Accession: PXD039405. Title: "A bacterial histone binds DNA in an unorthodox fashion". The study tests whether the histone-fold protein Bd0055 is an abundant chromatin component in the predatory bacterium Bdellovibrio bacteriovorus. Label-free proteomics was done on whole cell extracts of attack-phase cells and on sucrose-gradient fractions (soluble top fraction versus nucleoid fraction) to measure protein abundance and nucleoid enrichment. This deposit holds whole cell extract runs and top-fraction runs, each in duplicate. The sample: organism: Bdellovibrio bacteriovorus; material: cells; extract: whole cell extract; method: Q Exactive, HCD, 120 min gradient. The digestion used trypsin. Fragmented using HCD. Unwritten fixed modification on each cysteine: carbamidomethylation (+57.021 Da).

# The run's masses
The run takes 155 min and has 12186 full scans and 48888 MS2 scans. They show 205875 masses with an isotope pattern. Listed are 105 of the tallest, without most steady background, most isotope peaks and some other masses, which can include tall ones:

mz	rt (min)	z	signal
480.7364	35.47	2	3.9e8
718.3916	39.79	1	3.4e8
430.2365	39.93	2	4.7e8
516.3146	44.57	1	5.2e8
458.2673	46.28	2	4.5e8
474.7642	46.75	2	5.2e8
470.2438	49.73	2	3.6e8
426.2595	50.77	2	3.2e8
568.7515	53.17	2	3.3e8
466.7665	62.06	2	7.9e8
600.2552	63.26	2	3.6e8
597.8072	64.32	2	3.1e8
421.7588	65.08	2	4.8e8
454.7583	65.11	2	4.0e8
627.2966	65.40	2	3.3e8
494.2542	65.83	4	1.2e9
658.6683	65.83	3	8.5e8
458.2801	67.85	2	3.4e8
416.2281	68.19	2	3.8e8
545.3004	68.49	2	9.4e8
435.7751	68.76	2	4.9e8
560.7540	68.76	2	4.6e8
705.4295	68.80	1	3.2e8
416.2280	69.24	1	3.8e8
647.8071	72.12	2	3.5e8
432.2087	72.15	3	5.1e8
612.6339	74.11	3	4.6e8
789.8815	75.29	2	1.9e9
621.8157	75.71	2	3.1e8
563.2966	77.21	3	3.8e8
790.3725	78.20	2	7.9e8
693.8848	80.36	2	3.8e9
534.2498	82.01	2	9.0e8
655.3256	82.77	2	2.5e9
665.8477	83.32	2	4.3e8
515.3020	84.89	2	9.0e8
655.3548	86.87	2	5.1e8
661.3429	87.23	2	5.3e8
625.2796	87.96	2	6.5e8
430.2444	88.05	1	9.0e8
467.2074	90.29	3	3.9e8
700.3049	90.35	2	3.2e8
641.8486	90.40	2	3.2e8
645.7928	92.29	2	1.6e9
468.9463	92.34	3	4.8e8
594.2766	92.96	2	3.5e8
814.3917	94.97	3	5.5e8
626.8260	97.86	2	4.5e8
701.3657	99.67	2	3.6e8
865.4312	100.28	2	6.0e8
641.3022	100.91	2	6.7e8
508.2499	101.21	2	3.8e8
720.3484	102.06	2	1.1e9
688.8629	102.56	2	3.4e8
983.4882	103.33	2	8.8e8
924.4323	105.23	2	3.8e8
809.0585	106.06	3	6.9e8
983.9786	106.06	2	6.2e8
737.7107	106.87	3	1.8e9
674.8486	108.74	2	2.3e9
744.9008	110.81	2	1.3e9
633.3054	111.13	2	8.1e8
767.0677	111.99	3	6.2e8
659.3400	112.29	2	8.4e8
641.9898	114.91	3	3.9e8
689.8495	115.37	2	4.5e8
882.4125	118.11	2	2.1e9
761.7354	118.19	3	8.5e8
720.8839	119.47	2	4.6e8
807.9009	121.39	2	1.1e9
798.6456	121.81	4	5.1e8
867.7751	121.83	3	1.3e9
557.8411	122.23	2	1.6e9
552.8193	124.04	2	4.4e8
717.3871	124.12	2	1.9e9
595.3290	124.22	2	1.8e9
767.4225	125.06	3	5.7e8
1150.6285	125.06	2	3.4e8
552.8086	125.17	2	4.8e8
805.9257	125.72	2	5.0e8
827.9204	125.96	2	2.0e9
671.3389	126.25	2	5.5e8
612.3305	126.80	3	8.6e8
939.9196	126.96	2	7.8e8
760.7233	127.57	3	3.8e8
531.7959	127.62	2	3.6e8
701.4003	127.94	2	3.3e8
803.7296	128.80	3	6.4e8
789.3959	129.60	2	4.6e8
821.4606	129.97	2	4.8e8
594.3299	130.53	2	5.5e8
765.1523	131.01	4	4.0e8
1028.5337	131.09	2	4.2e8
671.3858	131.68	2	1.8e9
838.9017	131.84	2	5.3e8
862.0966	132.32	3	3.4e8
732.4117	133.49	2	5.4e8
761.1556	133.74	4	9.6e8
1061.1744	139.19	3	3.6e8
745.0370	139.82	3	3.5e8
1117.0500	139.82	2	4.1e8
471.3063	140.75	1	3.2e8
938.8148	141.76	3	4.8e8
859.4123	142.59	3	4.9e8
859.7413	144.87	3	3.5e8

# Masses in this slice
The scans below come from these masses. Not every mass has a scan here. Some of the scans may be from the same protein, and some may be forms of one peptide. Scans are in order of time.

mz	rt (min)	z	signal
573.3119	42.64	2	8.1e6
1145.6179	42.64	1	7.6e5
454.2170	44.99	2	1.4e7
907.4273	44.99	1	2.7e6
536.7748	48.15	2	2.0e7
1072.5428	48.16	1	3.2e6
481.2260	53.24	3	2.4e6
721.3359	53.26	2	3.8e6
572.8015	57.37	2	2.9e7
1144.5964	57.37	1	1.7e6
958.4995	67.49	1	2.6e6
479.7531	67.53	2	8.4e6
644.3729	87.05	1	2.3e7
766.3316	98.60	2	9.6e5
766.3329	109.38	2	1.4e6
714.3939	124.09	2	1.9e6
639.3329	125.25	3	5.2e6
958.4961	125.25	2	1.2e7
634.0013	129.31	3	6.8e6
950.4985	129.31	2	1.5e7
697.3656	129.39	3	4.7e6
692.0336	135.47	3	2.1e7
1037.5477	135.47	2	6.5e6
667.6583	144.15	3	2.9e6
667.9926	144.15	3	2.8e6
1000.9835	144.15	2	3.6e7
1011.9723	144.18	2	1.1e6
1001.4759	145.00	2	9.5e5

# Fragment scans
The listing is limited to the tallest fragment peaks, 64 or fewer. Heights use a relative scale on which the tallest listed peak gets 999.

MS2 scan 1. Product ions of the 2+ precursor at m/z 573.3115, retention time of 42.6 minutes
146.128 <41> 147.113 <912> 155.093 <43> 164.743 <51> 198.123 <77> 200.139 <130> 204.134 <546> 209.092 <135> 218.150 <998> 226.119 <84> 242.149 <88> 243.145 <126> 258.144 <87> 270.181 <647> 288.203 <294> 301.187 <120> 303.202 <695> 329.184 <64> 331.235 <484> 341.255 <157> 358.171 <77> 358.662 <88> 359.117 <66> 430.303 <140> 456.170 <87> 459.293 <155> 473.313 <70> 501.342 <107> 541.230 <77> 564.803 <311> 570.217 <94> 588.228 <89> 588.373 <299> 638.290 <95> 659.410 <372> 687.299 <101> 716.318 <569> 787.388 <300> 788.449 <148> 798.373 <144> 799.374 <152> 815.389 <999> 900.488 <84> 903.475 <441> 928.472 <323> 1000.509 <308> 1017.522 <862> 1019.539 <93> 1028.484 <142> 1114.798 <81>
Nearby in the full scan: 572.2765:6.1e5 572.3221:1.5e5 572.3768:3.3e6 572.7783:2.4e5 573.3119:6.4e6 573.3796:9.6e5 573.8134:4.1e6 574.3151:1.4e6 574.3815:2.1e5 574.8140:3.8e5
Explained peaks: y1 at 147.113 | y2 at 218.150 | y3 at 331.235 | y4 at 430.303 | y5 at 501.342 | y6 at 588.373 | y7 at 659.410 | y8 at 788.449 | y9 at 903.475 | y10 at 1017.522 | b2 at 243.145 | b3 at 358.171 | b7 at 716.318 | b7 2+ at 358.662 | b8 at 815.389 | b9 at 928.472 | y2-H2O at 200.139 | y10-NH3 at 1000.509 | b2-NH3 at 226.119 | b5-NH3 at 541.230 | b8-NH3 at 798.373 | precursor-NH3 2+ at 564.803 | int(SAV) at 258.144 | int(ASAV) at 329.184 | int(NDE) at 359.117
Call: KNDEASAVLAK
Assignment confidence: 0.99

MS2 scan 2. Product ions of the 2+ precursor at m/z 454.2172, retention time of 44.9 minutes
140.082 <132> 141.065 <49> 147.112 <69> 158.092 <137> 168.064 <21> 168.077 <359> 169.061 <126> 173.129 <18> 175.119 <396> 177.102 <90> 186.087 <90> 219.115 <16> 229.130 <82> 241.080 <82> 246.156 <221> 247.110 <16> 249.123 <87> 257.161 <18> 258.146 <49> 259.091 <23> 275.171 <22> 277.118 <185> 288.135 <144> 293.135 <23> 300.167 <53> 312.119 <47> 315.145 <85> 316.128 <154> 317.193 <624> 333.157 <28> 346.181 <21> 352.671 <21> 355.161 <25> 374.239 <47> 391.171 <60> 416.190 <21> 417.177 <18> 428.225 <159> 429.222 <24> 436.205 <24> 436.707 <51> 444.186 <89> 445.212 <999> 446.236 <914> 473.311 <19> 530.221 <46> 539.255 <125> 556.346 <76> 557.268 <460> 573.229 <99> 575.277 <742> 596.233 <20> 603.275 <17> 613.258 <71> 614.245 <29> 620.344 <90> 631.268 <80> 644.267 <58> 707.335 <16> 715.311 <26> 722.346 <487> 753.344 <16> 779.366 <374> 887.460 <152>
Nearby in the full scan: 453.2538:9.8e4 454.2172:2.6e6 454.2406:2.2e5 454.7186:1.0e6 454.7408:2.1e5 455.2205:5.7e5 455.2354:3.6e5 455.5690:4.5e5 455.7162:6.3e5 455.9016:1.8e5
Explained peaks: y1 at 175.119 | y2 at 246.156 | y3 at 317.193 | y4 at 446.236 | y5 at 575.277 | y6 at 722.346 | y7 at 779.366 | b2 at 186.087 | b3 at 333.157 | y2-NH3 at 229.130 | y3-NH3 at 300.167 | y4-H2O at 428.225 | y5-H2O at 557.268 | y6-H2O 2+ at 352.671 | b2-H2O at 168.077 | b2-NH3 at 169.061 | b3-H2O at 315.145 | b3-NH3 at 316.128 | b4-H2O at 444.186 | b5-H2O at 573.229 | b6-H2O at 644.267 | a2 at 158.092 | precursor-H2O 2+ at 445.212 | int(EE-H2O) at 241.080 | int(FE-CO) at 249.123 | int(EE) at 259.091 | int(FE) at 277.118
Call: QGFEEAAR
Assignment confidence: 0.99

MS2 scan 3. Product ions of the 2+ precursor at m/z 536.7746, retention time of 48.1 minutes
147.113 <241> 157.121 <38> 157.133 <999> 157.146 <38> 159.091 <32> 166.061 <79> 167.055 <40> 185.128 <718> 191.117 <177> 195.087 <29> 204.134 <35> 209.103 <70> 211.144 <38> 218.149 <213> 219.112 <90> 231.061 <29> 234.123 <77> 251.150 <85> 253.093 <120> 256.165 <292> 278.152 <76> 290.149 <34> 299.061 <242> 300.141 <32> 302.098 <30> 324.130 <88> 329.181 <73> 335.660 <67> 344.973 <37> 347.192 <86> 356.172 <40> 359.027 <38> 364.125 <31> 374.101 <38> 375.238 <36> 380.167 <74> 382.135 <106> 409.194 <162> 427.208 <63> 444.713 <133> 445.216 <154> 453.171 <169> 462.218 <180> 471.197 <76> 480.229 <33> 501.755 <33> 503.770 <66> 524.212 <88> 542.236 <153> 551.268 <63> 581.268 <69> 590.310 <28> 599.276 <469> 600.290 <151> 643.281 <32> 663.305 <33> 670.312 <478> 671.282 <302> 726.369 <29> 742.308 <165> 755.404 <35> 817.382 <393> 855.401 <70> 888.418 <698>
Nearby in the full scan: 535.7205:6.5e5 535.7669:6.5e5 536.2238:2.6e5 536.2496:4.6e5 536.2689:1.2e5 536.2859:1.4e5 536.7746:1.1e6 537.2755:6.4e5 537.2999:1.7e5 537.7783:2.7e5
Explained peaks: y1 at 147.113 | y2 at 218.149 | y3 at 347.192 | y4 at 462.218 | y5 at 599.276 | y5 2+ at 300.141 | y6 at 670.312 | y6 2+ at 335.660 | y7 at 817.382 | y7 2+ at 409.194 | y8 at 888.418 | y8 2+ at 444.713 | b2 at 185.128 | b3 at 256.165 | b8 at 855.401 | y3-H2O at 329.181 | y5-H2O at 581.268 | a2 at 157.133 | int(AF-CO) at 191.117 | int(AH) at 209.103 | int(AF) at 219.112 | int(HD) at 253.093 | int(AFA) at 290.149 | int(AHD) at 324.130 | int(FAH) at 356.172 | int(HDE-H2O) at 364.125 | int(HDE) at 382.135 | int(AFAH) at 427.208 | int(AHDE) at 453.171 | int(FAHD) at 471.197
Call: ALAFAHDEAK
Assignment confidence: 0.99

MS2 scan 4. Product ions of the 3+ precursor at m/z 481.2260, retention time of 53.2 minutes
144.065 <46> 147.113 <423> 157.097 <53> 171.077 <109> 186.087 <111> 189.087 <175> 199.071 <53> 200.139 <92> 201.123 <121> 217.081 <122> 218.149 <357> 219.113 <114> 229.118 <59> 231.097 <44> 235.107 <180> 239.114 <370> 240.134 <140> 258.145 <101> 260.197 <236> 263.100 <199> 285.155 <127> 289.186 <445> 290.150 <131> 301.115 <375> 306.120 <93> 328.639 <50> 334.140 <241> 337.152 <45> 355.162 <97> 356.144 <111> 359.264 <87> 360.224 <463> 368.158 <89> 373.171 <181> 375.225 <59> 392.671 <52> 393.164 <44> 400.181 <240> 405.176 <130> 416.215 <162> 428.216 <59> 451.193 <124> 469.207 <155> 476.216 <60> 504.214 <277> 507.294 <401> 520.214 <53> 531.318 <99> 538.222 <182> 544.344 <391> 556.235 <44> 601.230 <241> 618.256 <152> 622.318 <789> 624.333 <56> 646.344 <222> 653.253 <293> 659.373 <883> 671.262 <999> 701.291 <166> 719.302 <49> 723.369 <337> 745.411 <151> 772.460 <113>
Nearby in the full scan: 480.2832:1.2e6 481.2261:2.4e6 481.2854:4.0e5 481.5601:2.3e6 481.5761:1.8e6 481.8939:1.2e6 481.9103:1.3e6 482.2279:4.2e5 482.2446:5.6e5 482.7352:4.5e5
Explained peaks: y1 at 147.113 | y2 at 218.149 | y3 at 289.186 | y4 at 360.224 | y5 at 507.294 | y6 at 622.318 | y7 at 723.369 | b2 at 258.145 | b3 at 373.171 | b4 at 504.214 | b5 at 618.256 | b6 at 719.302 | y2-H2O at 200.139 | y2-NH3 at 201.123 | b2-H2O at 240.134 | b3-H2O at 355.162 | b3-NH3 at 356.144 | b5-NH3 at 601.230 | b5-NH3 2+ at 301.115 | b6-H2O at 701.291 | a4 at 476.216 | int(TD-CO) at 189.087 | int(TD-H2O) at 199.071 | int(TD) at 217.081 | int(FA) at 219.113 | int(DF-CO) at 235.107 | int(DF) at 263.100 | int(FAA) at 290.150 | int(DFA) at 334.140 | int(DFAA) at 405.176
Call: KEDMNTTDFAAAK
Assignment confidence: 0.99

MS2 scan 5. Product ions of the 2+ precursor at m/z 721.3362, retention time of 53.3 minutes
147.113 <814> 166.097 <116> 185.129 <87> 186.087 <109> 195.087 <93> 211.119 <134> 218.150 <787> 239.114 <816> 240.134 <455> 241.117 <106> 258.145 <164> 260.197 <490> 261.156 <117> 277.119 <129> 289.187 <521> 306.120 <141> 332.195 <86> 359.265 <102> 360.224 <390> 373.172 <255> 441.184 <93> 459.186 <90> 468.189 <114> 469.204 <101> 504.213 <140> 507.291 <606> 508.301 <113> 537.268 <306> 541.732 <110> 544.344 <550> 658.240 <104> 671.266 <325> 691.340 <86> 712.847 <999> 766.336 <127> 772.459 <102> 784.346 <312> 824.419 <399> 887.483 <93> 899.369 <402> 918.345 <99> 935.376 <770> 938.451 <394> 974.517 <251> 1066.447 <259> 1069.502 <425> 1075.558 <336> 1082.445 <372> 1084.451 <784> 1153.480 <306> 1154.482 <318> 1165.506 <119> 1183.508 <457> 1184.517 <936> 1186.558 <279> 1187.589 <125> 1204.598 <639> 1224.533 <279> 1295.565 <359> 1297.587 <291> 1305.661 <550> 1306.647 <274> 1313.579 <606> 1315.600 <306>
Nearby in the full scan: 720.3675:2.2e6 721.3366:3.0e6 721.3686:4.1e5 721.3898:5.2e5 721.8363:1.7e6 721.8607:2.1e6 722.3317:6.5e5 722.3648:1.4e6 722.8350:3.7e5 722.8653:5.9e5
The same neutral mass as scan 4, in a different charge state and at about the same time. Shared peaks include scan 4's b2, b3, b4, y1, y2, y3, y4 and y5.
Explained peaks: y1 at 147.113 | y2 at 218.150 | y3 at 289.187 | y4 at 360.224 | y5 at 507.291 | y8 at 824.419 | y9 at 938.451 | y10 at 1069.502 | y11 at 1184.517 | y12 at 1313.579 | b2 at 258.145 | b3 at 373.172 | b4 at 504.213 | b8 at 935.376 | b8 2+ at 468.189 | b9 at 1082.445 | b9 2+ at 541.732 | b10 at 1153.480 | b11 at 1224.533 | b12 at 1295.565 | b2-H2O at 240.134 | b2-NH3 at 241.117 | b8-NH3 at 918.345 | b8-H2O 2+ at 459.186 | b10 iso1 at 1154.482
Call: KEDMNTTDFAAAK
Assignment confidence: 0.99

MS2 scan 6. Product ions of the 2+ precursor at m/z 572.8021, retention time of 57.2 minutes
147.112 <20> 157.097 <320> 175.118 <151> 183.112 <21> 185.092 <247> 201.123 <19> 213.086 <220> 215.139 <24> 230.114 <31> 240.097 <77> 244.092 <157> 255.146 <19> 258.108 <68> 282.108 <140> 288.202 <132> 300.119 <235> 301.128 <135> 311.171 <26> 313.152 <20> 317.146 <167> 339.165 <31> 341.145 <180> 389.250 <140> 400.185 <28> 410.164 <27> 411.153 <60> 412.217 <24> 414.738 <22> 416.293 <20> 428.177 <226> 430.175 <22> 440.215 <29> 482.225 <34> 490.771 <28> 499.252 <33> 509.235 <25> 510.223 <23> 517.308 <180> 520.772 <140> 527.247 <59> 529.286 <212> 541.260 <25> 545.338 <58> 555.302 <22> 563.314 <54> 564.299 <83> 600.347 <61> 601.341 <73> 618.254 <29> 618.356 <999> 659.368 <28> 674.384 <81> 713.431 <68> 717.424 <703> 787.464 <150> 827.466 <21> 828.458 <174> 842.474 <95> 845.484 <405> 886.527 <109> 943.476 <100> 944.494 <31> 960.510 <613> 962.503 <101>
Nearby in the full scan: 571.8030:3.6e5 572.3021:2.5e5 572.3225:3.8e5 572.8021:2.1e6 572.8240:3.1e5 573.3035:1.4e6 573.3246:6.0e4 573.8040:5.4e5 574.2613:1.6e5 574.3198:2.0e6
Explained peaks: y1 at 175.118 | y2 at 288.202 | y3 at 389.250 | y4 at 517.308 | y5 at 618.356 | y6 at 717.424 | y7 at 845.484 | y8 at 960.510 | y9 2+ at 529.286 | b2 at 185.092 | b3 at 300.119 | b4 at 428.177 | b5 at 527.247 | y5-H2O at 600.347 | y7-H2O at 827.466 | y7-NH3 at 828.458 | y8-NH3 at 943.476 | y9-NH3 2+ at 520.772 | b3-H2O at 282.108 | b4-H2O at 410.164 | b4-NH3 at 411.153 | b5-H2O at 509.235 | b5-NH3 at 510.223 | a2 at 157.097 | a4 at 400.185 | a5 at 499.252 | int(VT-H2O) at 183.112 | int(VT) at 201.123 | int(PD) at 213.086 | int(TL) at 215.139 | int(TQ) at 230.114 | int(DQ) at 244.092 | int(PDQ) at 341.145 | int(PDQV) at 440.215 | int(PDQVT) at 541.260
Call: SPDQVTQTLR
Assignment confidence: 0.99

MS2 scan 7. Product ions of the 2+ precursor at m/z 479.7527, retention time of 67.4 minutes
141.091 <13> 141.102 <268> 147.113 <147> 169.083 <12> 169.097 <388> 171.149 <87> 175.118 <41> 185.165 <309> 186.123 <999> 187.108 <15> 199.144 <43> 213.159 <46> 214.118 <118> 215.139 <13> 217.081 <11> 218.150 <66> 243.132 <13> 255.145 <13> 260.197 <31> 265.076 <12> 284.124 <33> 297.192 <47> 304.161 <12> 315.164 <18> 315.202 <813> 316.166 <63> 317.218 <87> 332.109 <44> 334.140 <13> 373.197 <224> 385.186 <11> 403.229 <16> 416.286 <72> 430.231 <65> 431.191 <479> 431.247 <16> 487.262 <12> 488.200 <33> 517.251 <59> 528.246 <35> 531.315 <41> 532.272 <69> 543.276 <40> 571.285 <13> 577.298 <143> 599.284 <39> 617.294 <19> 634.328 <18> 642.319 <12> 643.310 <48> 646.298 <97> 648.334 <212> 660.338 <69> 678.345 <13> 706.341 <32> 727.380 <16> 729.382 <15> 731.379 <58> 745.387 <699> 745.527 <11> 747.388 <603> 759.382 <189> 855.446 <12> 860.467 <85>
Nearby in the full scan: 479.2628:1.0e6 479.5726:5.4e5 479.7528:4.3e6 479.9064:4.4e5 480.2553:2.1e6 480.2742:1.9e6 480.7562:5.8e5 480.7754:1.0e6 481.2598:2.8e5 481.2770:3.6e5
Explained peaks: y1 at 147.113 | y2 at 218.150 | y3 at 315.202 | y4 at 430.231 | y5 at 577.298 | y6 at 648.334 | y7 at 745.387 | y7 2+ at 373.197 | b2 at 214.118 | y3-H2O at 297.192 | y7-H2O at 727.380 | a2 at 186.123 | int(PA-CO) at 141.102 | int(PA) at 169.097 | int(DPA) at 284.124 | int(PAF) at 316.166 | int(AFD) at 334.140 | int(PAFD) at 431.191 | int(PAFDP) at 528.246 | int(PAFDPA) at 599.284
Call: NVPAFDPAK
Assignment confidence: 0.99
Apparently also in the isolation window: VISEDVGLK, charge 2, m/z 480.27; its peaks: b2 at 213.159 | y2 at 260.197 | y3 at 317.218 | y4 at 416.286 | y5 at 531.315 | y7 at 747.388 | y8 at 860.467

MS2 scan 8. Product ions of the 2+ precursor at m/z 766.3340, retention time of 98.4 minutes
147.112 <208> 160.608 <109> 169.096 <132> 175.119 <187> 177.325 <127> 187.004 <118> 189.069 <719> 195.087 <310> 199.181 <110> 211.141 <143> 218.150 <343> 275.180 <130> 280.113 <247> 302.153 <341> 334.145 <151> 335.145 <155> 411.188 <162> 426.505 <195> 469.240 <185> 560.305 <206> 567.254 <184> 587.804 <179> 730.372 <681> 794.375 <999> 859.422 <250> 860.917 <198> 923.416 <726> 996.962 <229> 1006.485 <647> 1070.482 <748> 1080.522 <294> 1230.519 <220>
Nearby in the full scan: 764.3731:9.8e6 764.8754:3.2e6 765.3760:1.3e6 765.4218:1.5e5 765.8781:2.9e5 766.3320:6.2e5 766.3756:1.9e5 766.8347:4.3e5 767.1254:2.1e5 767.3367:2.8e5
Explained peaks: y1 at 147.112 | y2 at 218.150 | y5 at 560.305 | y7 at 794.375 | y8 at 923.416 | y9 at 1070.482 | y10 at 1230.519 | b2 at 189.069 | b3 at 302.153 | y7-CH4SO at 730.372 | y9-CH4SO at 1006.485
Call: MGLCFESM[Oxidation]NDLAK
Assignment confidence: 0.99

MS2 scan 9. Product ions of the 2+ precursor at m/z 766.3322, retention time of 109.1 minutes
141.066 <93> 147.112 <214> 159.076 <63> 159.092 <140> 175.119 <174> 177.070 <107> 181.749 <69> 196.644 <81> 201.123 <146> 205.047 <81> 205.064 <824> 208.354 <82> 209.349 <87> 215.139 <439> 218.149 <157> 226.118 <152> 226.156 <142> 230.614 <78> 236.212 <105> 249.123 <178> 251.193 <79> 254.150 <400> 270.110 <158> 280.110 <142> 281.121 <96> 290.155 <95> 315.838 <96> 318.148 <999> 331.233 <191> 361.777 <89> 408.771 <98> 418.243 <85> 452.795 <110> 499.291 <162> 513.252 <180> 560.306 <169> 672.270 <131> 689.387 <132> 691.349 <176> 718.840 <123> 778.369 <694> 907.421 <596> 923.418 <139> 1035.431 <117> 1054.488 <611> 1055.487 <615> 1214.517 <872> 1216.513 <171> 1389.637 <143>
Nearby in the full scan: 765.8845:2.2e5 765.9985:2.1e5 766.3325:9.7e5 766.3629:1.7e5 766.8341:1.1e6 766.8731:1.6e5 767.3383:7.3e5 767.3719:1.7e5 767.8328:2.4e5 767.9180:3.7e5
The same precursor as scan 8, but 11 min later. A modification may sit on another residue here, which would move the fragments between the two sites. Recurring here: scan 8's y1, y2 and y5.
Explained peaks: y1 at 147.112 | y2 at 218.149 | y3 at 331.233 | y5 at 560.306 | y6 at 691.349 | y7 at 778.369 | y8 at 907.421 | y9 at 1054.488 | y10 at 1214.517 | b2 at 205.064 | b3 at 318.148 | y2-NH3 at 201.123 | b2-CH4SO at 141.066 | b3-CH4SO at 254.150 | a2 at 177.070 | a3 at 290.155 | y9 iso1 at 1055.487
Call: M[Oxidation]GLCFESMNDLAK
Assignment confidence: 0.99

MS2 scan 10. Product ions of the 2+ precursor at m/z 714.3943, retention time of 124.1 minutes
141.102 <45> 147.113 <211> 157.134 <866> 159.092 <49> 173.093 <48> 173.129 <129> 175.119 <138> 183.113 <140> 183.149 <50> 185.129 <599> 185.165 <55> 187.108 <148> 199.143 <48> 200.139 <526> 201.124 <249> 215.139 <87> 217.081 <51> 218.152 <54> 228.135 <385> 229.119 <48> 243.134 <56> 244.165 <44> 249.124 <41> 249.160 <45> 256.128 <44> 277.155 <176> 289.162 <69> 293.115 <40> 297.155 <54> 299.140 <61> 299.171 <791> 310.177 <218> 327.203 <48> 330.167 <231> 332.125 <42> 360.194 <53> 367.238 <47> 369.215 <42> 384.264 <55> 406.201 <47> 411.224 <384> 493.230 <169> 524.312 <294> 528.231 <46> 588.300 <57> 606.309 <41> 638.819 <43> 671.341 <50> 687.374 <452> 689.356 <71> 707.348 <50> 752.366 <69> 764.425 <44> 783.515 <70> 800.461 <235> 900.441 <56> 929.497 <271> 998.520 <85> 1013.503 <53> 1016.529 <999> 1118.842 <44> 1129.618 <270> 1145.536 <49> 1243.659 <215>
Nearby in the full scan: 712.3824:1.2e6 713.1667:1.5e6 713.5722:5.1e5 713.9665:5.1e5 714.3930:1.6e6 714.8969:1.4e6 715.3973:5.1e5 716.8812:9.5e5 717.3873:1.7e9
Explained peaks: y1 at 147.113 | y2 at 310.177 | y3 at 411.224 | y4 at 524.312 | y5 at 687.374 | y6 at 800.461 | y7 at 929.497 | y8 at 1016.529 | y9 at 1129.618 | y10 at 1243.659 | b2 at 185.129 | b3 at 299.171 | y8-H2O at 998.520 | a2 at 157.134 | int(LS-CO) at 173.129 | int(LS-H2O) at 183.113 | int(LN-CO) at 200.139 | int(LS) at 201.124 | int(LT) at 215.139 | int(SE) at 217.081 | int(LN) at 228.135 | int(EI) at 243.134 | int(IY-CO) at 249.160 | int(IY) at 277.155 | int(LSE) at 330.167 | int(EIY) at 406.201 | int(SEIY) at 493.230
Call: ALNLSEIYLTYK
Assignment confidence: 0.99

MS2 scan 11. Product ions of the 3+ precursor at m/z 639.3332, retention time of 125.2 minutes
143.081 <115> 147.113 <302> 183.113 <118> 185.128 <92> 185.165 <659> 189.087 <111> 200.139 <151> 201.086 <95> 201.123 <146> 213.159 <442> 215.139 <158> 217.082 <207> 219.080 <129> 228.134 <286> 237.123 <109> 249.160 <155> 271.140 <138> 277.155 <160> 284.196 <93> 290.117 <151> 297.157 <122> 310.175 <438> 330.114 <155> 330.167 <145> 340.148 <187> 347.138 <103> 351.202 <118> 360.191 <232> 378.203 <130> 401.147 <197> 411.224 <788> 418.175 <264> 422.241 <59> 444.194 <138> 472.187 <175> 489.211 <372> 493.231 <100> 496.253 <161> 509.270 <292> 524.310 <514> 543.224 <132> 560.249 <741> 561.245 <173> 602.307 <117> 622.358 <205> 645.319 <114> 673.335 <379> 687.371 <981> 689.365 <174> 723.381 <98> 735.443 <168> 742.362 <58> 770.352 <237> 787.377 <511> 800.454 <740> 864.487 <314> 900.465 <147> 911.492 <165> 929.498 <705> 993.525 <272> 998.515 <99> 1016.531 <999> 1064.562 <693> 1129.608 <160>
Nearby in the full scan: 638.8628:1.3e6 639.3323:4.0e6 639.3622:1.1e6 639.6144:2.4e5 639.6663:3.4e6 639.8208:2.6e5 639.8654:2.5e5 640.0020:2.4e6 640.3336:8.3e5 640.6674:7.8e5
Relative to scan 10, this peptide measures about 488.20 Da heavier. Recurring here: scan 10's y2, y3, y4, y5, y6, y7, y8 and y9. Moved by the same mass: scan 10's b2 to 673.335 (b7 here), b3 to 787.377 (b8 here).
Explained peaks: y1 at 147.113 | y2 at 310.175 | y3 at 411.224 | y4 at 524.310 | y5 at 687.371 | y6 at 800.454 | y7 at 929.498 | y8 at 1016.531 | y9 at 1129.608 | b2 at 143.081 | b3 at 271.140 | b4 at 418.175 | b5 at 489.211 | b6 at 560.249 | b7 at 673.335 | b8 at 787.377 | b9 at 900.465 | y7-H2O at 911.492 | y8-H2O at 998.515 | b4-NH3 at 401.147 | b5-NH3 at 472.187 | b6-CH4SO at 496.253 | b6-NH3 at 543.224 | b8-CH4SO at 723.381 | b8-NH3 at 770.352 | int(LS-H2O) at 183.113 | int(AL) at 185.128 | int(SE-CO) at 189.087 | int(LN-CO) at 200.139 | int(LS) at 201.123 | int(LT) at 215.139 | int(SE) at 217.082 | int(M[Oxidation]A) at 219.080 | int(LN) at 228.134 | int(IY-CO) at 249.160 | int(IY) at 277.155 | int(M[Oxidation]AA) at 290.117 | int(LSE) at 330.167 | int(AQM[Oxidation]) at 347.138 | int(YLT-H2O) at 360.191 | int(YLT) at 378.203 | int(SEIY) at 493.231
Call: AAQM[Oxidation]AALNLSEIYLTYK
Assignment confidence: 0.99
Apparently also in the isolation window: VLAEELLSAGFK, charge 2, m/z 638.86; its peaks: b2 at 213.159 | b3 at 284.196 | y3 at 351.202 | y4 at 422.241 | y5 at 509.270 | y6 at 622.358 | y7 at 735.443 | y8 at 864.487 | y9 at 993.525 | y10 at 1064.562

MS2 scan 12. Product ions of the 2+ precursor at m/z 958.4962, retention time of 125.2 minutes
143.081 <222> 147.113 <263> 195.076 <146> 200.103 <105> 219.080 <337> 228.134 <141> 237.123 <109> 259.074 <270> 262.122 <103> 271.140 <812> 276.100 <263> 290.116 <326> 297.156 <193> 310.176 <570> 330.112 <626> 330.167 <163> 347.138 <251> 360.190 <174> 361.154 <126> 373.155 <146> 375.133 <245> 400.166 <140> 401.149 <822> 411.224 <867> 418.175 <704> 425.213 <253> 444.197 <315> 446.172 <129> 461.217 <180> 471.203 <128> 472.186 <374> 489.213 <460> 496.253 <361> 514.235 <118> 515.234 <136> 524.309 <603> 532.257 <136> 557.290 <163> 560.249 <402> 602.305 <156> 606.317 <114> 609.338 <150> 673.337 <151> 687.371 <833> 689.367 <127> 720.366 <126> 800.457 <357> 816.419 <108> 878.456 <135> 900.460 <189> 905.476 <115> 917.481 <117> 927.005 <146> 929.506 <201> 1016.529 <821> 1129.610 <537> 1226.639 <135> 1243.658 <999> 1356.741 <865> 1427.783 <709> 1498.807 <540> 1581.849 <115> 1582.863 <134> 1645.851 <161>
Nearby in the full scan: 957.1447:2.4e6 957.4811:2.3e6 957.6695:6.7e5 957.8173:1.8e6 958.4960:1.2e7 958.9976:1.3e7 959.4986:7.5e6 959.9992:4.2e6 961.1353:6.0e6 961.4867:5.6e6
The same neutral mass as scan 11, in a different charge state and at about the same time. The peaks in common include scan 11's y2, y3, y4, y5, y6, y7, y8 and y9.
Explained peaks: y1 at 147.113 | y2 at 310.176 | y3 at 411.224 | y4 at 524.309 | y5 at 687.371 | y6 at 800.457 | y7 at 929.506 | y8 at 1016.529 | y9 at 1129.610 | y10 at 1243.658 | y11 at 1356.741 | y12 at 1427.783 | y13 at 1498.807 | y14 at 1645.851 | b2 at 143.081 | b3 at 271.140 | b4 at 418.175 | b5 at 489.213 | b6 at 560.249 | b7 at 673.337 | b9 at 900.460 | y10-NH3 at 1226.639 | y14-CH4SO at 1581.849 | y15-H2O 2+ at 878.456 | b4-H2O at 400.166 | b4-NH3 at 401.149 | b5-CH4SO at 425.213 | b5-H2O at 471.203 | b5-NH3 at 472.186 | b6-CH4SO at 496.253 | b7-CH4SO at 609.338 | a5 at 461.217 | a6 at 532.257 | int(AQ) at 200.103 | int(M[Oxidation]A) at 219.080 | int(LN) at 228.134 | int(QM[Oxidation]) at 276.100 | int(M[Oxidation]AA) at 290.116 | int(LSE) at 330.167 | int(AQM[Oxidation]) at 347.138 | y14-CH4SO iso1 at 1582.863
Call: AAQM[Oxidation]AALNLSEIYLTYK
Assignment confidence: 0.99

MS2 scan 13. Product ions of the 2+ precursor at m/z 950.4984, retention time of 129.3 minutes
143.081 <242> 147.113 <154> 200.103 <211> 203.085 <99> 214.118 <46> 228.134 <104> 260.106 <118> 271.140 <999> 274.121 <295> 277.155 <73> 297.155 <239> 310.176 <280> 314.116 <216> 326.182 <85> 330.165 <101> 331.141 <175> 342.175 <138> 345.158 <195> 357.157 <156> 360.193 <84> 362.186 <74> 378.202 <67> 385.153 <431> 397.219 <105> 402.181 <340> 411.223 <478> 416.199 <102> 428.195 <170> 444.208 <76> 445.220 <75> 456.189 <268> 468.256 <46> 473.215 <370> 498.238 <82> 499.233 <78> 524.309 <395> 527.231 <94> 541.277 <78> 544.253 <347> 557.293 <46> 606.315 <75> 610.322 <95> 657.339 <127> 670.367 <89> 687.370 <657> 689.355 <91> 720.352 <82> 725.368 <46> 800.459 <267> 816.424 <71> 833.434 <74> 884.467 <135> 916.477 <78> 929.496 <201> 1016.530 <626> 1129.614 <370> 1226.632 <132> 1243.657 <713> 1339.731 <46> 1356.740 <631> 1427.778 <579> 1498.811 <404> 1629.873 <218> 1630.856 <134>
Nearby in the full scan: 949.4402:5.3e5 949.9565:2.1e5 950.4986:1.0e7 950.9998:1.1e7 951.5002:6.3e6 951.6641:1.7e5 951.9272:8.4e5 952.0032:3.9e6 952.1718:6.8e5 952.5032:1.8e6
Against scan 11, this peptide measures about 16.00 Da lighter. Recurring here: that scan's y2, y3, y4, y5, y6, y7, y8 and y9. Shifted by that mass: scan 11's b4 to 402.181, b5 to 473.215, b6 to 544.253, b7 to 657.339, b9 to 884.467.
Explained peaks: y1 at 147.113 | y2 at 310.176 | y3 at 411.223 | y4 at 524.309 | y5 at 687.370 | y6 at 800.459 | y7 at 929.496 | y8 at 1016.530 | y9 at 1129.614 | y10 at 1243.657 | y11 at 1356.740 | y12 at 1427.778 | y13 at 1498.811 | b2 at 143.081 | b3 at 271.140 | b4 at 402.181 | b5 at 473.215 | b6 at 544.253 | b7 at 657.339 | b9 at 884.467 | y10-NH3 at 1226.632 | y11-NH3 2+ at 670.367 | b4-NH3 at 385.153 | b5-NH3 at 456.189 | b6-NH3 at 527.231 | a5 at 445.220 | int(AQ) at 200.103 | int(MA) at 203.085 | int(LN) at 228.134 | int(QM) at 260.106 | int(MAA) at 274.121 | int(IY) at 277.155 | int(LSE) at 330.165 | int(AQM) at 331.141 | int(YLT-H2O) at 360.193 | int(YLT) at 378.202 | int(NLSE) at 444.208
Call: AAQMAALNLSEIYLTYK
Assignment confidence: 0.99

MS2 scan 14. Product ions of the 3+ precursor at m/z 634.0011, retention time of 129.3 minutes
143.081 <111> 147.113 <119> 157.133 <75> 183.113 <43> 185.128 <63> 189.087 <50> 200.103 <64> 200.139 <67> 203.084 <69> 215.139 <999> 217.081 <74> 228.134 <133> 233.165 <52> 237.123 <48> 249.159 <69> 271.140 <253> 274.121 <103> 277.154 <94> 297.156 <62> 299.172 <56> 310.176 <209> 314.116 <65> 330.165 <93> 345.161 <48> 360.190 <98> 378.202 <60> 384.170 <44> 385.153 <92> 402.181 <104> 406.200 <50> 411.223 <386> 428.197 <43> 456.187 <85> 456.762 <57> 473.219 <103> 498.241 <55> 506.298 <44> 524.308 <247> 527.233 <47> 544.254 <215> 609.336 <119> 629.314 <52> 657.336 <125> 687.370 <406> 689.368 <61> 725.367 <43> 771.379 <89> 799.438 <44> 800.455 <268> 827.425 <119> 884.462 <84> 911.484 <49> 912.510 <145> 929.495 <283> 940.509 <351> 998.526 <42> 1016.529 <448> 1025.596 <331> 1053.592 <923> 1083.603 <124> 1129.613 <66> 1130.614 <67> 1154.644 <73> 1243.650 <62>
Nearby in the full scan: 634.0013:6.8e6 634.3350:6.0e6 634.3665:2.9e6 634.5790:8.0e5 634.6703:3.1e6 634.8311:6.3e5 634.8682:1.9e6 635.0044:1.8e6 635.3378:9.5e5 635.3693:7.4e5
Same neutral mass as scan 13, in a different charge state and at about the same time. Recurring here: that scan's y3, y4, y5, y6, y7, y8, y9 and y10.
Explained peaks: y1 at 147.113 | y2 at 310.176 | y3 at 411.223 | y4 at 524.308 | y5 at 687.370 | y6 at 800.455 | y7 at 929.495 | y8 at 1016.529 | y9 at 1129.613 | y10 at 1243.650 | b2 at 143.081 | b3 at 271.140 | b4 at 402.181 | b5 at 473.219 | b6 at 544.254 | b7 at 657.336 | b8 at 771.379 | b9 at 884.462 | y4-H2O at 506.298 | y7-H2O at 911.484 | y8-H2O at 998.526 | b4-H2O at 384.170 | b4-NH3 at 385.153 | b5-NH3 at 456.187 | b6-NH3 at 527.233 | int(AL-CO) at 157.133 | int(AL) at 185.128 | int(SE-CO) at 189.087 | int(AQ) at 200.103 | int(LN-CO) at 200.139 | int(MA) at 203.084 | int(LT) at 215.139 | int(SE) at 217.081 | int(LN) at 228.134 | int(IY-CO) at 249.159 | int(MAA) at 274.121 | int(IY) at 277.154 | int(ALN) at 299.172 | int(LSE) at 330.165 | int(YLT-H2O) at 360.190 | int(YLT) at 378.202 | y9 iso1 at 1130.614
Call: AAQMAALNLSEIYLTYK
Assignment confidence: 0.99

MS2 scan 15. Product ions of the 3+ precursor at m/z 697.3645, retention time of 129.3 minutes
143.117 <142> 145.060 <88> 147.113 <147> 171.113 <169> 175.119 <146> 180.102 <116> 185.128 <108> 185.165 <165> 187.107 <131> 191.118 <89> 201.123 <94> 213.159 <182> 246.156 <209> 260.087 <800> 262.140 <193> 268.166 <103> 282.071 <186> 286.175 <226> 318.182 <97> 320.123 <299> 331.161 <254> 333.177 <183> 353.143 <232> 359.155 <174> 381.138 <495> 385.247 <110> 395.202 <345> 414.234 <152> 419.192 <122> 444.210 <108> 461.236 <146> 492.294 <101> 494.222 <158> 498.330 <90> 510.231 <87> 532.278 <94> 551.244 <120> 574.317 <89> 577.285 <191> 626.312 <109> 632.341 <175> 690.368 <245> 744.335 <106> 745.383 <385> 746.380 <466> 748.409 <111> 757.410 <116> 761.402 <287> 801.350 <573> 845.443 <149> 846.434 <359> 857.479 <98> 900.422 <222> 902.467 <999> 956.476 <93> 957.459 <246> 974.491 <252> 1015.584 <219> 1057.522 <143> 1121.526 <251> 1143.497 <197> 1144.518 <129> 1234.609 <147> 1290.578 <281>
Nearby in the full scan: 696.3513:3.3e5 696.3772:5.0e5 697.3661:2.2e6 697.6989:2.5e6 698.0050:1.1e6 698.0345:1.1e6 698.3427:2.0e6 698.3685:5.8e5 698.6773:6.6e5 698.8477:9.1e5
Explained peaks: y1 at 147.113 | y2 at 262.140 | y3 at 333.177 | y4 at 461.236 | y5 at 574.317 | y7 at 745.383 | y8 at 846.434 | y9 at 974.491 | y10 at 1121.526 | y11 at 1234.609 | b2 at 145.060 | b3 at 260.087 | b4 at 359.155 | b8 at 757.410 | y4-NH3 at 444.210 | y9-H2O at 956.476 | y9-NH3 at 957.459 | y10-CH4SO at 1057.522 | b7-H2O at 626.312 | a4 at 331.161 | int(LTA-H2O) at 268.166 | int(LTA) at 286.175 | int(VLTA) at 385.247
Call: SGDVLTALVLM[Oxidation]QTGNIQADK
Assignment confidence: 0.99

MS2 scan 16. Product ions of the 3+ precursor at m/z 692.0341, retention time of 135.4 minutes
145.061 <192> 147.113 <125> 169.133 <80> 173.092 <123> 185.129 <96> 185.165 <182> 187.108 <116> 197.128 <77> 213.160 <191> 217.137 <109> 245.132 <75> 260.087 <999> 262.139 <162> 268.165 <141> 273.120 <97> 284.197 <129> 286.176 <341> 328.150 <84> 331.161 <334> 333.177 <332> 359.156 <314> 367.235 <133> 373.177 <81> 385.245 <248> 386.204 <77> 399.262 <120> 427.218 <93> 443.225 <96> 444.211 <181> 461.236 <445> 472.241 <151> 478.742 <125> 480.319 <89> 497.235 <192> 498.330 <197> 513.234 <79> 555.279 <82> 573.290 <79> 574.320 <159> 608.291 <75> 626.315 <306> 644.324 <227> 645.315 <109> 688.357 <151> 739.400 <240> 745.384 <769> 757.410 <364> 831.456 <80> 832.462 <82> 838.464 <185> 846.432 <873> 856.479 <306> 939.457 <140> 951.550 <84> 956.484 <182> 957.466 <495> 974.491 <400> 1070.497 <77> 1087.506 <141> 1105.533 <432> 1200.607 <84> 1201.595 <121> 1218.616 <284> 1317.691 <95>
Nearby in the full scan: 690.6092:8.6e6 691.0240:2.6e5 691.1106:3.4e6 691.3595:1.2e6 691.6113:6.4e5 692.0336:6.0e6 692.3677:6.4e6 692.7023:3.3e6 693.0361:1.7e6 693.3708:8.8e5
Against scan 15, this peptide measures about 15.99 Da lighter. Shared peaks include that scan's y1, y2, y3, y4, y5, y7, y8 and y9. Moved by the same mass: that scan's y10 to 1105.533, y11 to 1218.616.
Explained peaks: y1 at 147.113 | y2 at 262.139 | y3 at 333.177 | y4 at 461.236 | y5 at 574.320 | y6 at 688.357 | y7 at 745.384 | y8 at 846.432 | y9 at 974.491 | y10 at 1105.533 | y11 at 1218.616 | y12 at 1317.691 | b2 at 145.061 | b3 at 260.087 | b4 at 359.156 | b5 at 472.241 | b6 at 573.290 | b7 at 644.324 | b8 at 757.410 | b9 at 856.479 | y4-H2O at 443.225 | y4-NH3 at 444.211 | y9-H2O at 956.484 | y9-NH3 at 957.466 | y9-H2O 2+ at 478.742 | y11-H2O at 1200.607 | y11-NH3 at 1201.595 | b6-H2O at 555.279 | b7-H2O at 626.315 | b8-H2O at 739.400 | b9-H2O at 838.464 | b10-H2O at 951.550 | a4 at 331.161 | int(TA) at 173.092 | int(AL) at 185.129 | int(VL-CO) at 185.165 | int(VL) at 213.160 | int(LM-CO) at 217.137 | int(LM) at 245.132 | int(LTA-H2O) at 268.165 | int(TGN) at 273.120 | int(ALV) at 284.197 | int(LTA) at 286.176 | int(VLTA) at 385.245 | int(TGNI) at 386.204 | int(LTAL) at 399.262
Call: SGDVLTALVLMQTGNIQADK
Assignment confidence: 0.99

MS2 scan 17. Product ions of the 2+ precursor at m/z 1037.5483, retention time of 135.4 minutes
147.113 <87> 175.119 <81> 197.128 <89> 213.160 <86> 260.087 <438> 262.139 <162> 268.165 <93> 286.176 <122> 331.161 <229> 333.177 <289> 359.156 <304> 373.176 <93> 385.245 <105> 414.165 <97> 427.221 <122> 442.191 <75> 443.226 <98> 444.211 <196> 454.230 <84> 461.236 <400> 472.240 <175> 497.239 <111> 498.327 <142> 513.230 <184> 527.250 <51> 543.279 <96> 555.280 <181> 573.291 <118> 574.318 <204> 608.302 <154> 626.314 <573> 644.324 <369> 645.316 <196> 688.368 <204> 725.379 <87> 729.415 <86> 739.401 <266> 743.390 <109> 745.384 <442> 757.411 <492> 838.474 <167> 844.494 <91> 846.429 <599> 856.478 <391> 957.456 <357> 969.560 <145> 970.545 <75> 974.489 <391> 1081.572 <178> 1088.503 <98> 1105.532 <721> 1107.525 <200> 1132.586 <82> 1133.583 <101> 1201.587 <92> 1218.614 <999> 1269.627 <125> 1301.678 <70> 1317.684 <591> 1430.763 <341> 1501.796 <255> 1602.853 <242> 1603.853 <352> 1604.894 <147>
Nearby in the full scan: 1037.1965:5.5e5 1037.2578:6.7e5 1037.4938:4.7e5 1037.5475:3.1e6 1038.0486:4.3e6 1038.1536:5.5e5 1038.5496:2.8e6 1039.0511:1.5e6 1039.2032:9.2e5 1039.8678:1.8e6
The same neutral mass as scan 16, at another charge and at about the same time. Recurring here: scan 16's y5, y6, y7, y8, y9, y10, y11 and y12.
Explained peaks: y1 at 147.113 | y2 at 262.139 | y3 at 333.177 | y4 at 461.236 | y5 at 574.318 | y6 at 688.368 | y7 at 745.384 | y8 at 846.429 | y9 at 974.489 | y10 at 1105.532 | y11 at 1218.614 | y12 at 1317.684 | y13 at 1430.763 | y14 at 1501.796 | y15 at 1602.853 | b3 at 260.087 | b4 at 359.156 | b5 at 472.240 | b6 at 573.291 | b7 at 644.324 | b8 at 757.411 | b9 at 856.478 | b10 at 969.560 | y4-H2O at 443.226 | y4-NH3 at 444.211 | y9-NH3 at 957.456 | y10-NH3 at 1088.503 | y11-NH3 at 1201.587 | b5-H2O at 454.230 | b6-H2O at 555.280 | b7-H2O at 626.314 | b8-H2O at 739.401 | b9-H2O at 838.474 | a4 at 331.161 | a8 at 729.415 | int(VL) at 213.160 | int(LTA-H2O) at 268.165 | int(LTA) at 286.176 | int(VLTA) at 385.245 | y15 iso1 at 1603.853
Call: SGDVLTALVLMQTGNIQADK
Assignment confidence: 0.99

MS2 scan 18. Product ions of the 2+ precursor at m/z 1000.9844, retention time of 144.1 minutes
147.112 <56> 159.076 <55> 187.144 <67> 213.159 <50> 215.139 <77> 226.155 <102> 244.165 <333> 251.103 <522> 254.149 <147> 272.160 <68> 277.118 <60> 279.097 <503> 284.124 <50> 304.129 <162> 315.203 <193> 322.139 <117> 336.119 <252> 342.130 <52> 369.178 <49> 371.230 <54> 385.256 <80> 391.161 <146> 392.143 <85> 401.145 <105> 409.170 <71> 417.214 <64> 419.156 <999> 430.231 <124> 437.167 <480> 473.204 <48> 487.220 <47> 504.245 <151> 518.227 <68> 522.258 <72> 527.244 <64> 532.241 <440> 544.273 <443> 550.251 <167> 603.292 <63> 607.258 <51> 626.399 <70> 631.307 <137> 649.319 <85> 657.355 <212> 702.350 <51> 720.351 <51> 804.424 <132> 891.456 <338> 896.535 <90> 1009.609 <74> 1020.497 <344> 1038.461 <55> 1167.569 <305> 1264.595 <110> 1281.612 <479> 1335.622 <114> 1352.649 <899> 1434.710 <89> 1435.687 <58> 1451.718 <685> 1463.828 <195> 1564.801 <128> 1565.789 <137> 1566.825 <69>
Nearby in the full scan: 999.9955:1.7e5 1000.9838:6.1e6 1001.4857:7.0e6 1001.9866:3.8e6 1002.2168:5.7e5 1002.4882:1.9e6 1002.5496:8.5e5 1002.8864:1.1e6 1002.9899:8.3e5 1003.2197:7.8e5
Explained peaks: y1 at 147.112 | y2 at 244.165 | y3 at 315.203 | y4 at 430.231 | y5 at 544.273 | y6 at 657.355 | y7 at 804.424 | y8 at 891.456 | y9 at 1020.497 | y10 at 1167.569 | y11 at 1281.612 | y12 at 1352.649 | y13 at 1451.718 | y14 at 1564.801 | b2 at 279.097 | b3 at 336.119 | b4 at 437.167 | b5 at 550.251 | b6 at 649.319 | b7 at 720.351 | y2-H2O at 226.155 | y5-NH3 at 527.244 | y11-NH3 at 1264.595 | y12-NH3 at 1335.622 | b4-H2O at 419.156 | b5-H2O at 532.241 | b6-H2O at 631.307 | b7-H2O at 702.350 | a2 at 251.103 | a4 at 409.170 | a5 at 522.258 | int(GT) at 159.076 | int(TI-CO) at 187.144 | int(IV) at 213.159 | int(TI) at 215.139 | int(GTI-H2O) at 254.149 | int(GTI) at 272.160 | int(FE) at 277.118 | int(DAP) at 284.124 | int(YGT-H2O) at 304.129 | int(YGT) at 322.139 | int(GTIV) at 371.230 | int(NFE) at 391.161
Call: DYGTIVANFESFINDAPK
Assignment confidence: 0.99

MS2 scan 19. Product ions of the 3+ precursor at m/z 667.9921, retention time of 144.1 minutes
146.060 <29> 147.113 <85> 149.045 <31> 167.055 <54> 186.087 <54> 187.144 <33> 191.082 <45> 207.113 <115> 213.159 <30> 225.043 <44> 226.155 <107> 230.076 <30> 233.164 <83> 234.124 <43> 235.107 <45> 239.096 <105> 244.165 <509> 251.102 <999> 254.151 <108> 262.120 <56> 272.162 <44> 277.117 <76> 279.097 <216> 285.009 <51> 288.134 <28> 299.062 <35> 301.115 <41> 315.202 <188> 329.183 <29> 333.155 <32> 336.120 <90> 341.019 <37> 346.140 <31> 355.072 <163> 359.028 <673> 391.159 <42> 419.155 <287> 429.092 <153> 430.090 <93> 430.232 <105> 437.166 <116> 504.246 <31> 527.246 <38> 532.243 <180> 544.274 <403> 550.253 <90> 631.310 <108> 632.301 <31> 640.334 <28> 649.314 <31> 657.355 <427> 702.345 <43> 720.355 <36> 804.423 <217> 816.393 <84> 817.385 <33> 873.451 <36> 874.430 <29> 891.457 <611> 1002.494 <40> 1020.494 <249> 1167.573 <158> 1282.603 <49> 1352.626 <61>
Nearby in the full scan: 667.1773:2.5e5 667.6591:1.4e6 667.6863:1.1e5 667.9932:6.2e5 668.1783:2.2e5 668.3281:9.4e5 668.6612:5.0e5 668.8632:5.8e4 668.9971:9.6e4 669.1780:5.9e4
Explained peaks: y1 at 147.113 | y2 at 244.165 | y3 at 315.202 | y4 at 430.232 | y5 at 544.274 | y6 at 657.355 | y6 2+ at 329.183 | y7 at 804.423 | y8 at 891.457 | y9 at 1020.494 | y10 at 1167.573 | y12 at 1352.626 | b2 at 279.097 | b3 at 336.120 | b4 at 437.166 | b5 at 550.253 | b6 at 649.314 | b7 at 720.355 | y2-H2O at 226.155 | y5-NH3 at 527.246 | y6-NH3 at 640.334 | y8-H2O at 873.451 | y8-NH3 at 874.430 | y9-H2O at 1002.494 | y11-H2O 2+ at 632.301 | b4-H2O at 419.155 | b5-H2O at 532.243 | b6-H2O at 631.310 | b7-H2O at 702.345 | b8-H2O at 816.393 | b8-NH3 at 817.385 | a2 at 251.102 | int(AN) at 186.087 | int(SF-CO) at 207.113 | int(IV) at 213.159 | int(ND) at 230.076 | int(NF-CO) at 234.124 | int(SF) at 235.107 | int(GTI-H2O) at 254.151 | int(NF) at 262.120 | int(GTI) at 272.162 | int(FE) at 277.117 | int(NDA) at 301.115 | int(ANF) at 333.155 | int(NFE) at 391.159
Call: DYGTIVANFESFINDAPK with an M+1 precursor
Assignment confidence: 0.99

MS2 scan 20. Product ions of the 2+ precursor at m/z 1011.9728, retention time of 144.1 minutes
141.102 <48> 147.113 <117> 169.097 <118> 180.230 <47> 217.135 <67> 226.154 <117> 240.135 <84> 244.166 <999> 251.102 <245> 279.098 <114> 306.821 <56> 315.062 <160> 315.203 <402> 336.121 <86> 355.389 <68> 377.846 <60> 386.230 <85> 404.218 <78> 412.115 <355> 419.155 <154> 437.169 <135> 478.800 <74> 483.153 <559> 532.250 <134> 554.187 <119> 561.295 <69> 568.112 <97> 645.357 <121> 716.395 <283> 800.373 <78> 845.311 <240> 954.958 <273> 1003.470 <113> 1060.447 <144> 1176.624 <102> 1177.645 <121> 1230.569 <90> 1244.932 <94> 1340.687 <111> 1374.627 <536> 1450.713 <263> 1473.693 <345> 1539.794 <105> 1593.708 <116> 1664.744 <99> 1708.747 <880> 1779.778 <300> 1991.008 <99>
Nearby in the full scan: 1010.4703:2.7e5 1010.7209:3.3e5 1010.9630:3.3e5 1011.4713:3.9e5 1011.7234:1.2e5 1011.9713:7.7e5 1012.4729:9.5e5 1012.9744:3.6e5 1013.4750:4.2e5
Relative to scan 18, this peptide measures about 21.98 Da heavier. Recurring here: scan 18's b2, b3, b4, y1, y2 and y3. Shifted by that mass: scan 18's y12 to 1374.627, y13 to 1473.693.
Explained peaks: y1 at 147.113 | y2 at 244.166 | y3 at 315.203 | y12 at 1374.627 | y13 at 1473.693 | b2 at 279.098 | b3 at 336.121 | b4 at 437.169 | b14 at 1593.708 | b15 at 1708.747 | b16 at 1779.778 | y2-H2O at 226.154 | b4-H2O at 419.155 | b5-H2O at 532.250 | a2 at 251.102 | precursor-NH3 2+ at 1003.470 | int(AP-CO) at 141.102 | int(AP) at 169.097
Call: DYGTIVANFESFINDAPK + a sodium ion in place of a proton (+21.982 Da) (site open)
Assignment confidence: 0.90

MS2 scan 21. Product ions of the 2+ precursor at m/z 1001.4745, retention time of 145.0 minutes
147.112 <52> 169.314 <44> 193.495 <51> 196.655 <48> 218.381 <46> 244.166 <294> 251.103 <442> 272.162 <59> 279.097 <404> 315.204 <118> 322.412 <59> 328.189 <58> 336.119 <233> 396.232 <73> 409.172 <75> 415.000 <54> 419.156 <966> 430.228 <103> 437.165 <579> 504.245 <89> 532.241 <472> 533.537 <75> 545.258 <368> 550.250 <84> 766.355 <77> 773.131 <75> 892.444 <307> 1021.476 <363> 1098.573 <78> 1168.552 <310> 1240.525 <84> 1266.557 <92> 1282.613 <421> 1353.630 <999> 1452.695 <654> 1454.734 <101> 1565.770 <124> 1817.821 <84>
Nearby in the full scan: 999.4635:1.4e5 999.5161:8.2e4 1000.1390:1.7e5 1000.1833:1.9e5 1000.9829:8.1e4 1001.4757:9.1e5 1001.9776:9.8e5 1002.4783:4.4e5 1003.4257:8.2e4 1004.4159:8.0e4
Compared with scan 18, the neutral mass is about 0.98 Da heavier. Recurring here: scan 18's b2, b3, b4, b5, y1, y2, y3 and y4. Moved by the same mass: scan 18's y5 to 545.258, y8 to 892.444, y9 to 1021.476, y10 to 1168.552, y11 to 1282.613.
Explained peaks: y1 at 147.112 | y2 at 244.166 | y3 at 315.204 | y4 at 430.228 | y5 at 545.258 | y8 at 892.444 | y9 at 1021.476 | y10 at 1168.552 | y11 at 1282.613 | y12 at 1353.630 | y13 at 1452.695 | y14 at 1565.770 | b2 at 279.097 | b3 at 336.119 | b4 at 437.165 | b5 at 550.250 | b4-H2O at 419.156 | b5-H2O at 532.241 | a2 at 251.103 | a4 at 409.172 | int(GTI) at 272.162
Call: DYGTIVANFESFIN[Deamidated]DAPK
Assignment confidence: 0.99

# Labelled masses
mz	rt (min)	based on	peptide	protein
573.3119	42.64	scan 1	KNDEASAVLAK	Uncharacterized protein (Q6MLI0)
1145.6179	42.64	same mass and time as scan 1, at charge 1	KNDEASAVLAK	Uncharacterized protein (Q6MLI0)
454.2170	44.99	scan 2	QGFEEAAR	Uncharacterized protein (Q6MLI0)
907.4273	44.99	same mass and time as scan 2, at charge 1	QGFEEAAR	Uncharacterized protein (Q6MLI0)
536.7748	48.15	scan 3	ALAFAHDEAK	Uncharacterized protein (Q6MLI0)
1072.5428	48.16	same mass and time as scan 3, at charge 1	ALAFAHDEAK	Uncharacterized protein (Q6MLI0)
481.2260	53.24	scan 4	KEDMNTTDFAAAK	Uncharacterized protein (Q6MLI0)
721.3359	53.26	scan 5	KEDMNTTDFAAAK	Uncharacterized protein (Q6MLI0)
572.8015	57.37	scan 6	SPDQVTQTLR	Uncharacterized protein (Q6MLI0)
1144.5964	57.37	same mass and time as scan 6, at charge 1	SPDQVTQTLR	Uncharacterized protein (Q6MLI0)
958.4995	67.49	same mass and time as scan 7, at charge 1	NVPAFDPAK	Uncharacterized protein (Q6MLI0)
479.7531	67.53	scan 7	NVPAFDPAK	Uncharacterized protein (Q6MLI0)
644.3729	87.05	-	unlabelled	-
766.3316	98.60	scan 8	MGLCFESM[Oxidation]NDLAK	Uncharacterized protein (Q6MLI0)
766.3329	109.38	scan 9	M[Oxidation]GLCFESMNDLAK	Uncharacterized protein (Q6MLI0)
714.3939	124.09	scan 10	ALNLSEIYLTYK	Uncharacterized protein (Q6MLI0)
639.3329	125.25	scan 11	AAQM[Oxidation]AALNLSEIYLTYK	Uncharacterized protein (Q6MLI0)
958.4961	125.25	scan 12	AAQM[Oxidation]AALNLSEIYLTYK	Uncharacterized protein (Q6MLI0)
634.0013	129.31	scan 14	AAQMAALNLSEIYLTYK	Uncharacterized protein (Q6MLI0)
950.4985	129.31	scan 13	AAQMAALNLSEIYLTYK	Uncharacterized protein (Q6MLI0)
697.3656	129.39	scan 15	SGDVLTALVLM[Oxidation]QTGNIQADK	Uncharacterized protein (Q6MLI0)
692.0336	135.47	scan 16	SGDVLTALVLMQTGNIQADK	Uncharacterized protein (Q6MLI0)
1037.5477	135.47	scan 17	SGDVLTALVLMQTGNIQADK	Uncharacterized protein (Q6MLI0)
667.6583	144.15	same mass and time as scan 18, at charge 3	DYGTIVANFESFINDAPK	Uncharacterized protein (Q6MLI0)
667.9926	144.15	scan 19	DYGTIVANFESFINDAPK with an M+1 precursor	Uncharacterized protein (Q6MLI0)
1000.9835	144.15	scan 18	DYGTIVANFESFINDAPK	Uncharacterized protein (Q6MLI0)
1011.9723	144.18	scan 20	DYGTIVANFESFINDAPK plus a sodium ion in place of a proton (+21.982 Da), site not determined	Uncharacterized protein (Q6MLI0)
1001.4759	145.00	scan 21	DYGTIVANFESFIN[Deamidated]DAPK	Uncharacterized protein (Q6MLI0)

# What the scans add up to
- Scans 1, 2, 3, 4, 5, 6, 7, 8, 9, 10, 11, 12, 13, 14, 15, 16, 17, 18, 19, 20 and 21: 11 peptides of Uncharacterized protein (Bd2030, Q6MLI0). These scans cover residues 12-21, 78-85, 98-106, 115-132, 135-162, 169-188, 206-215, 218-230 and 241-253 of its 268 residues.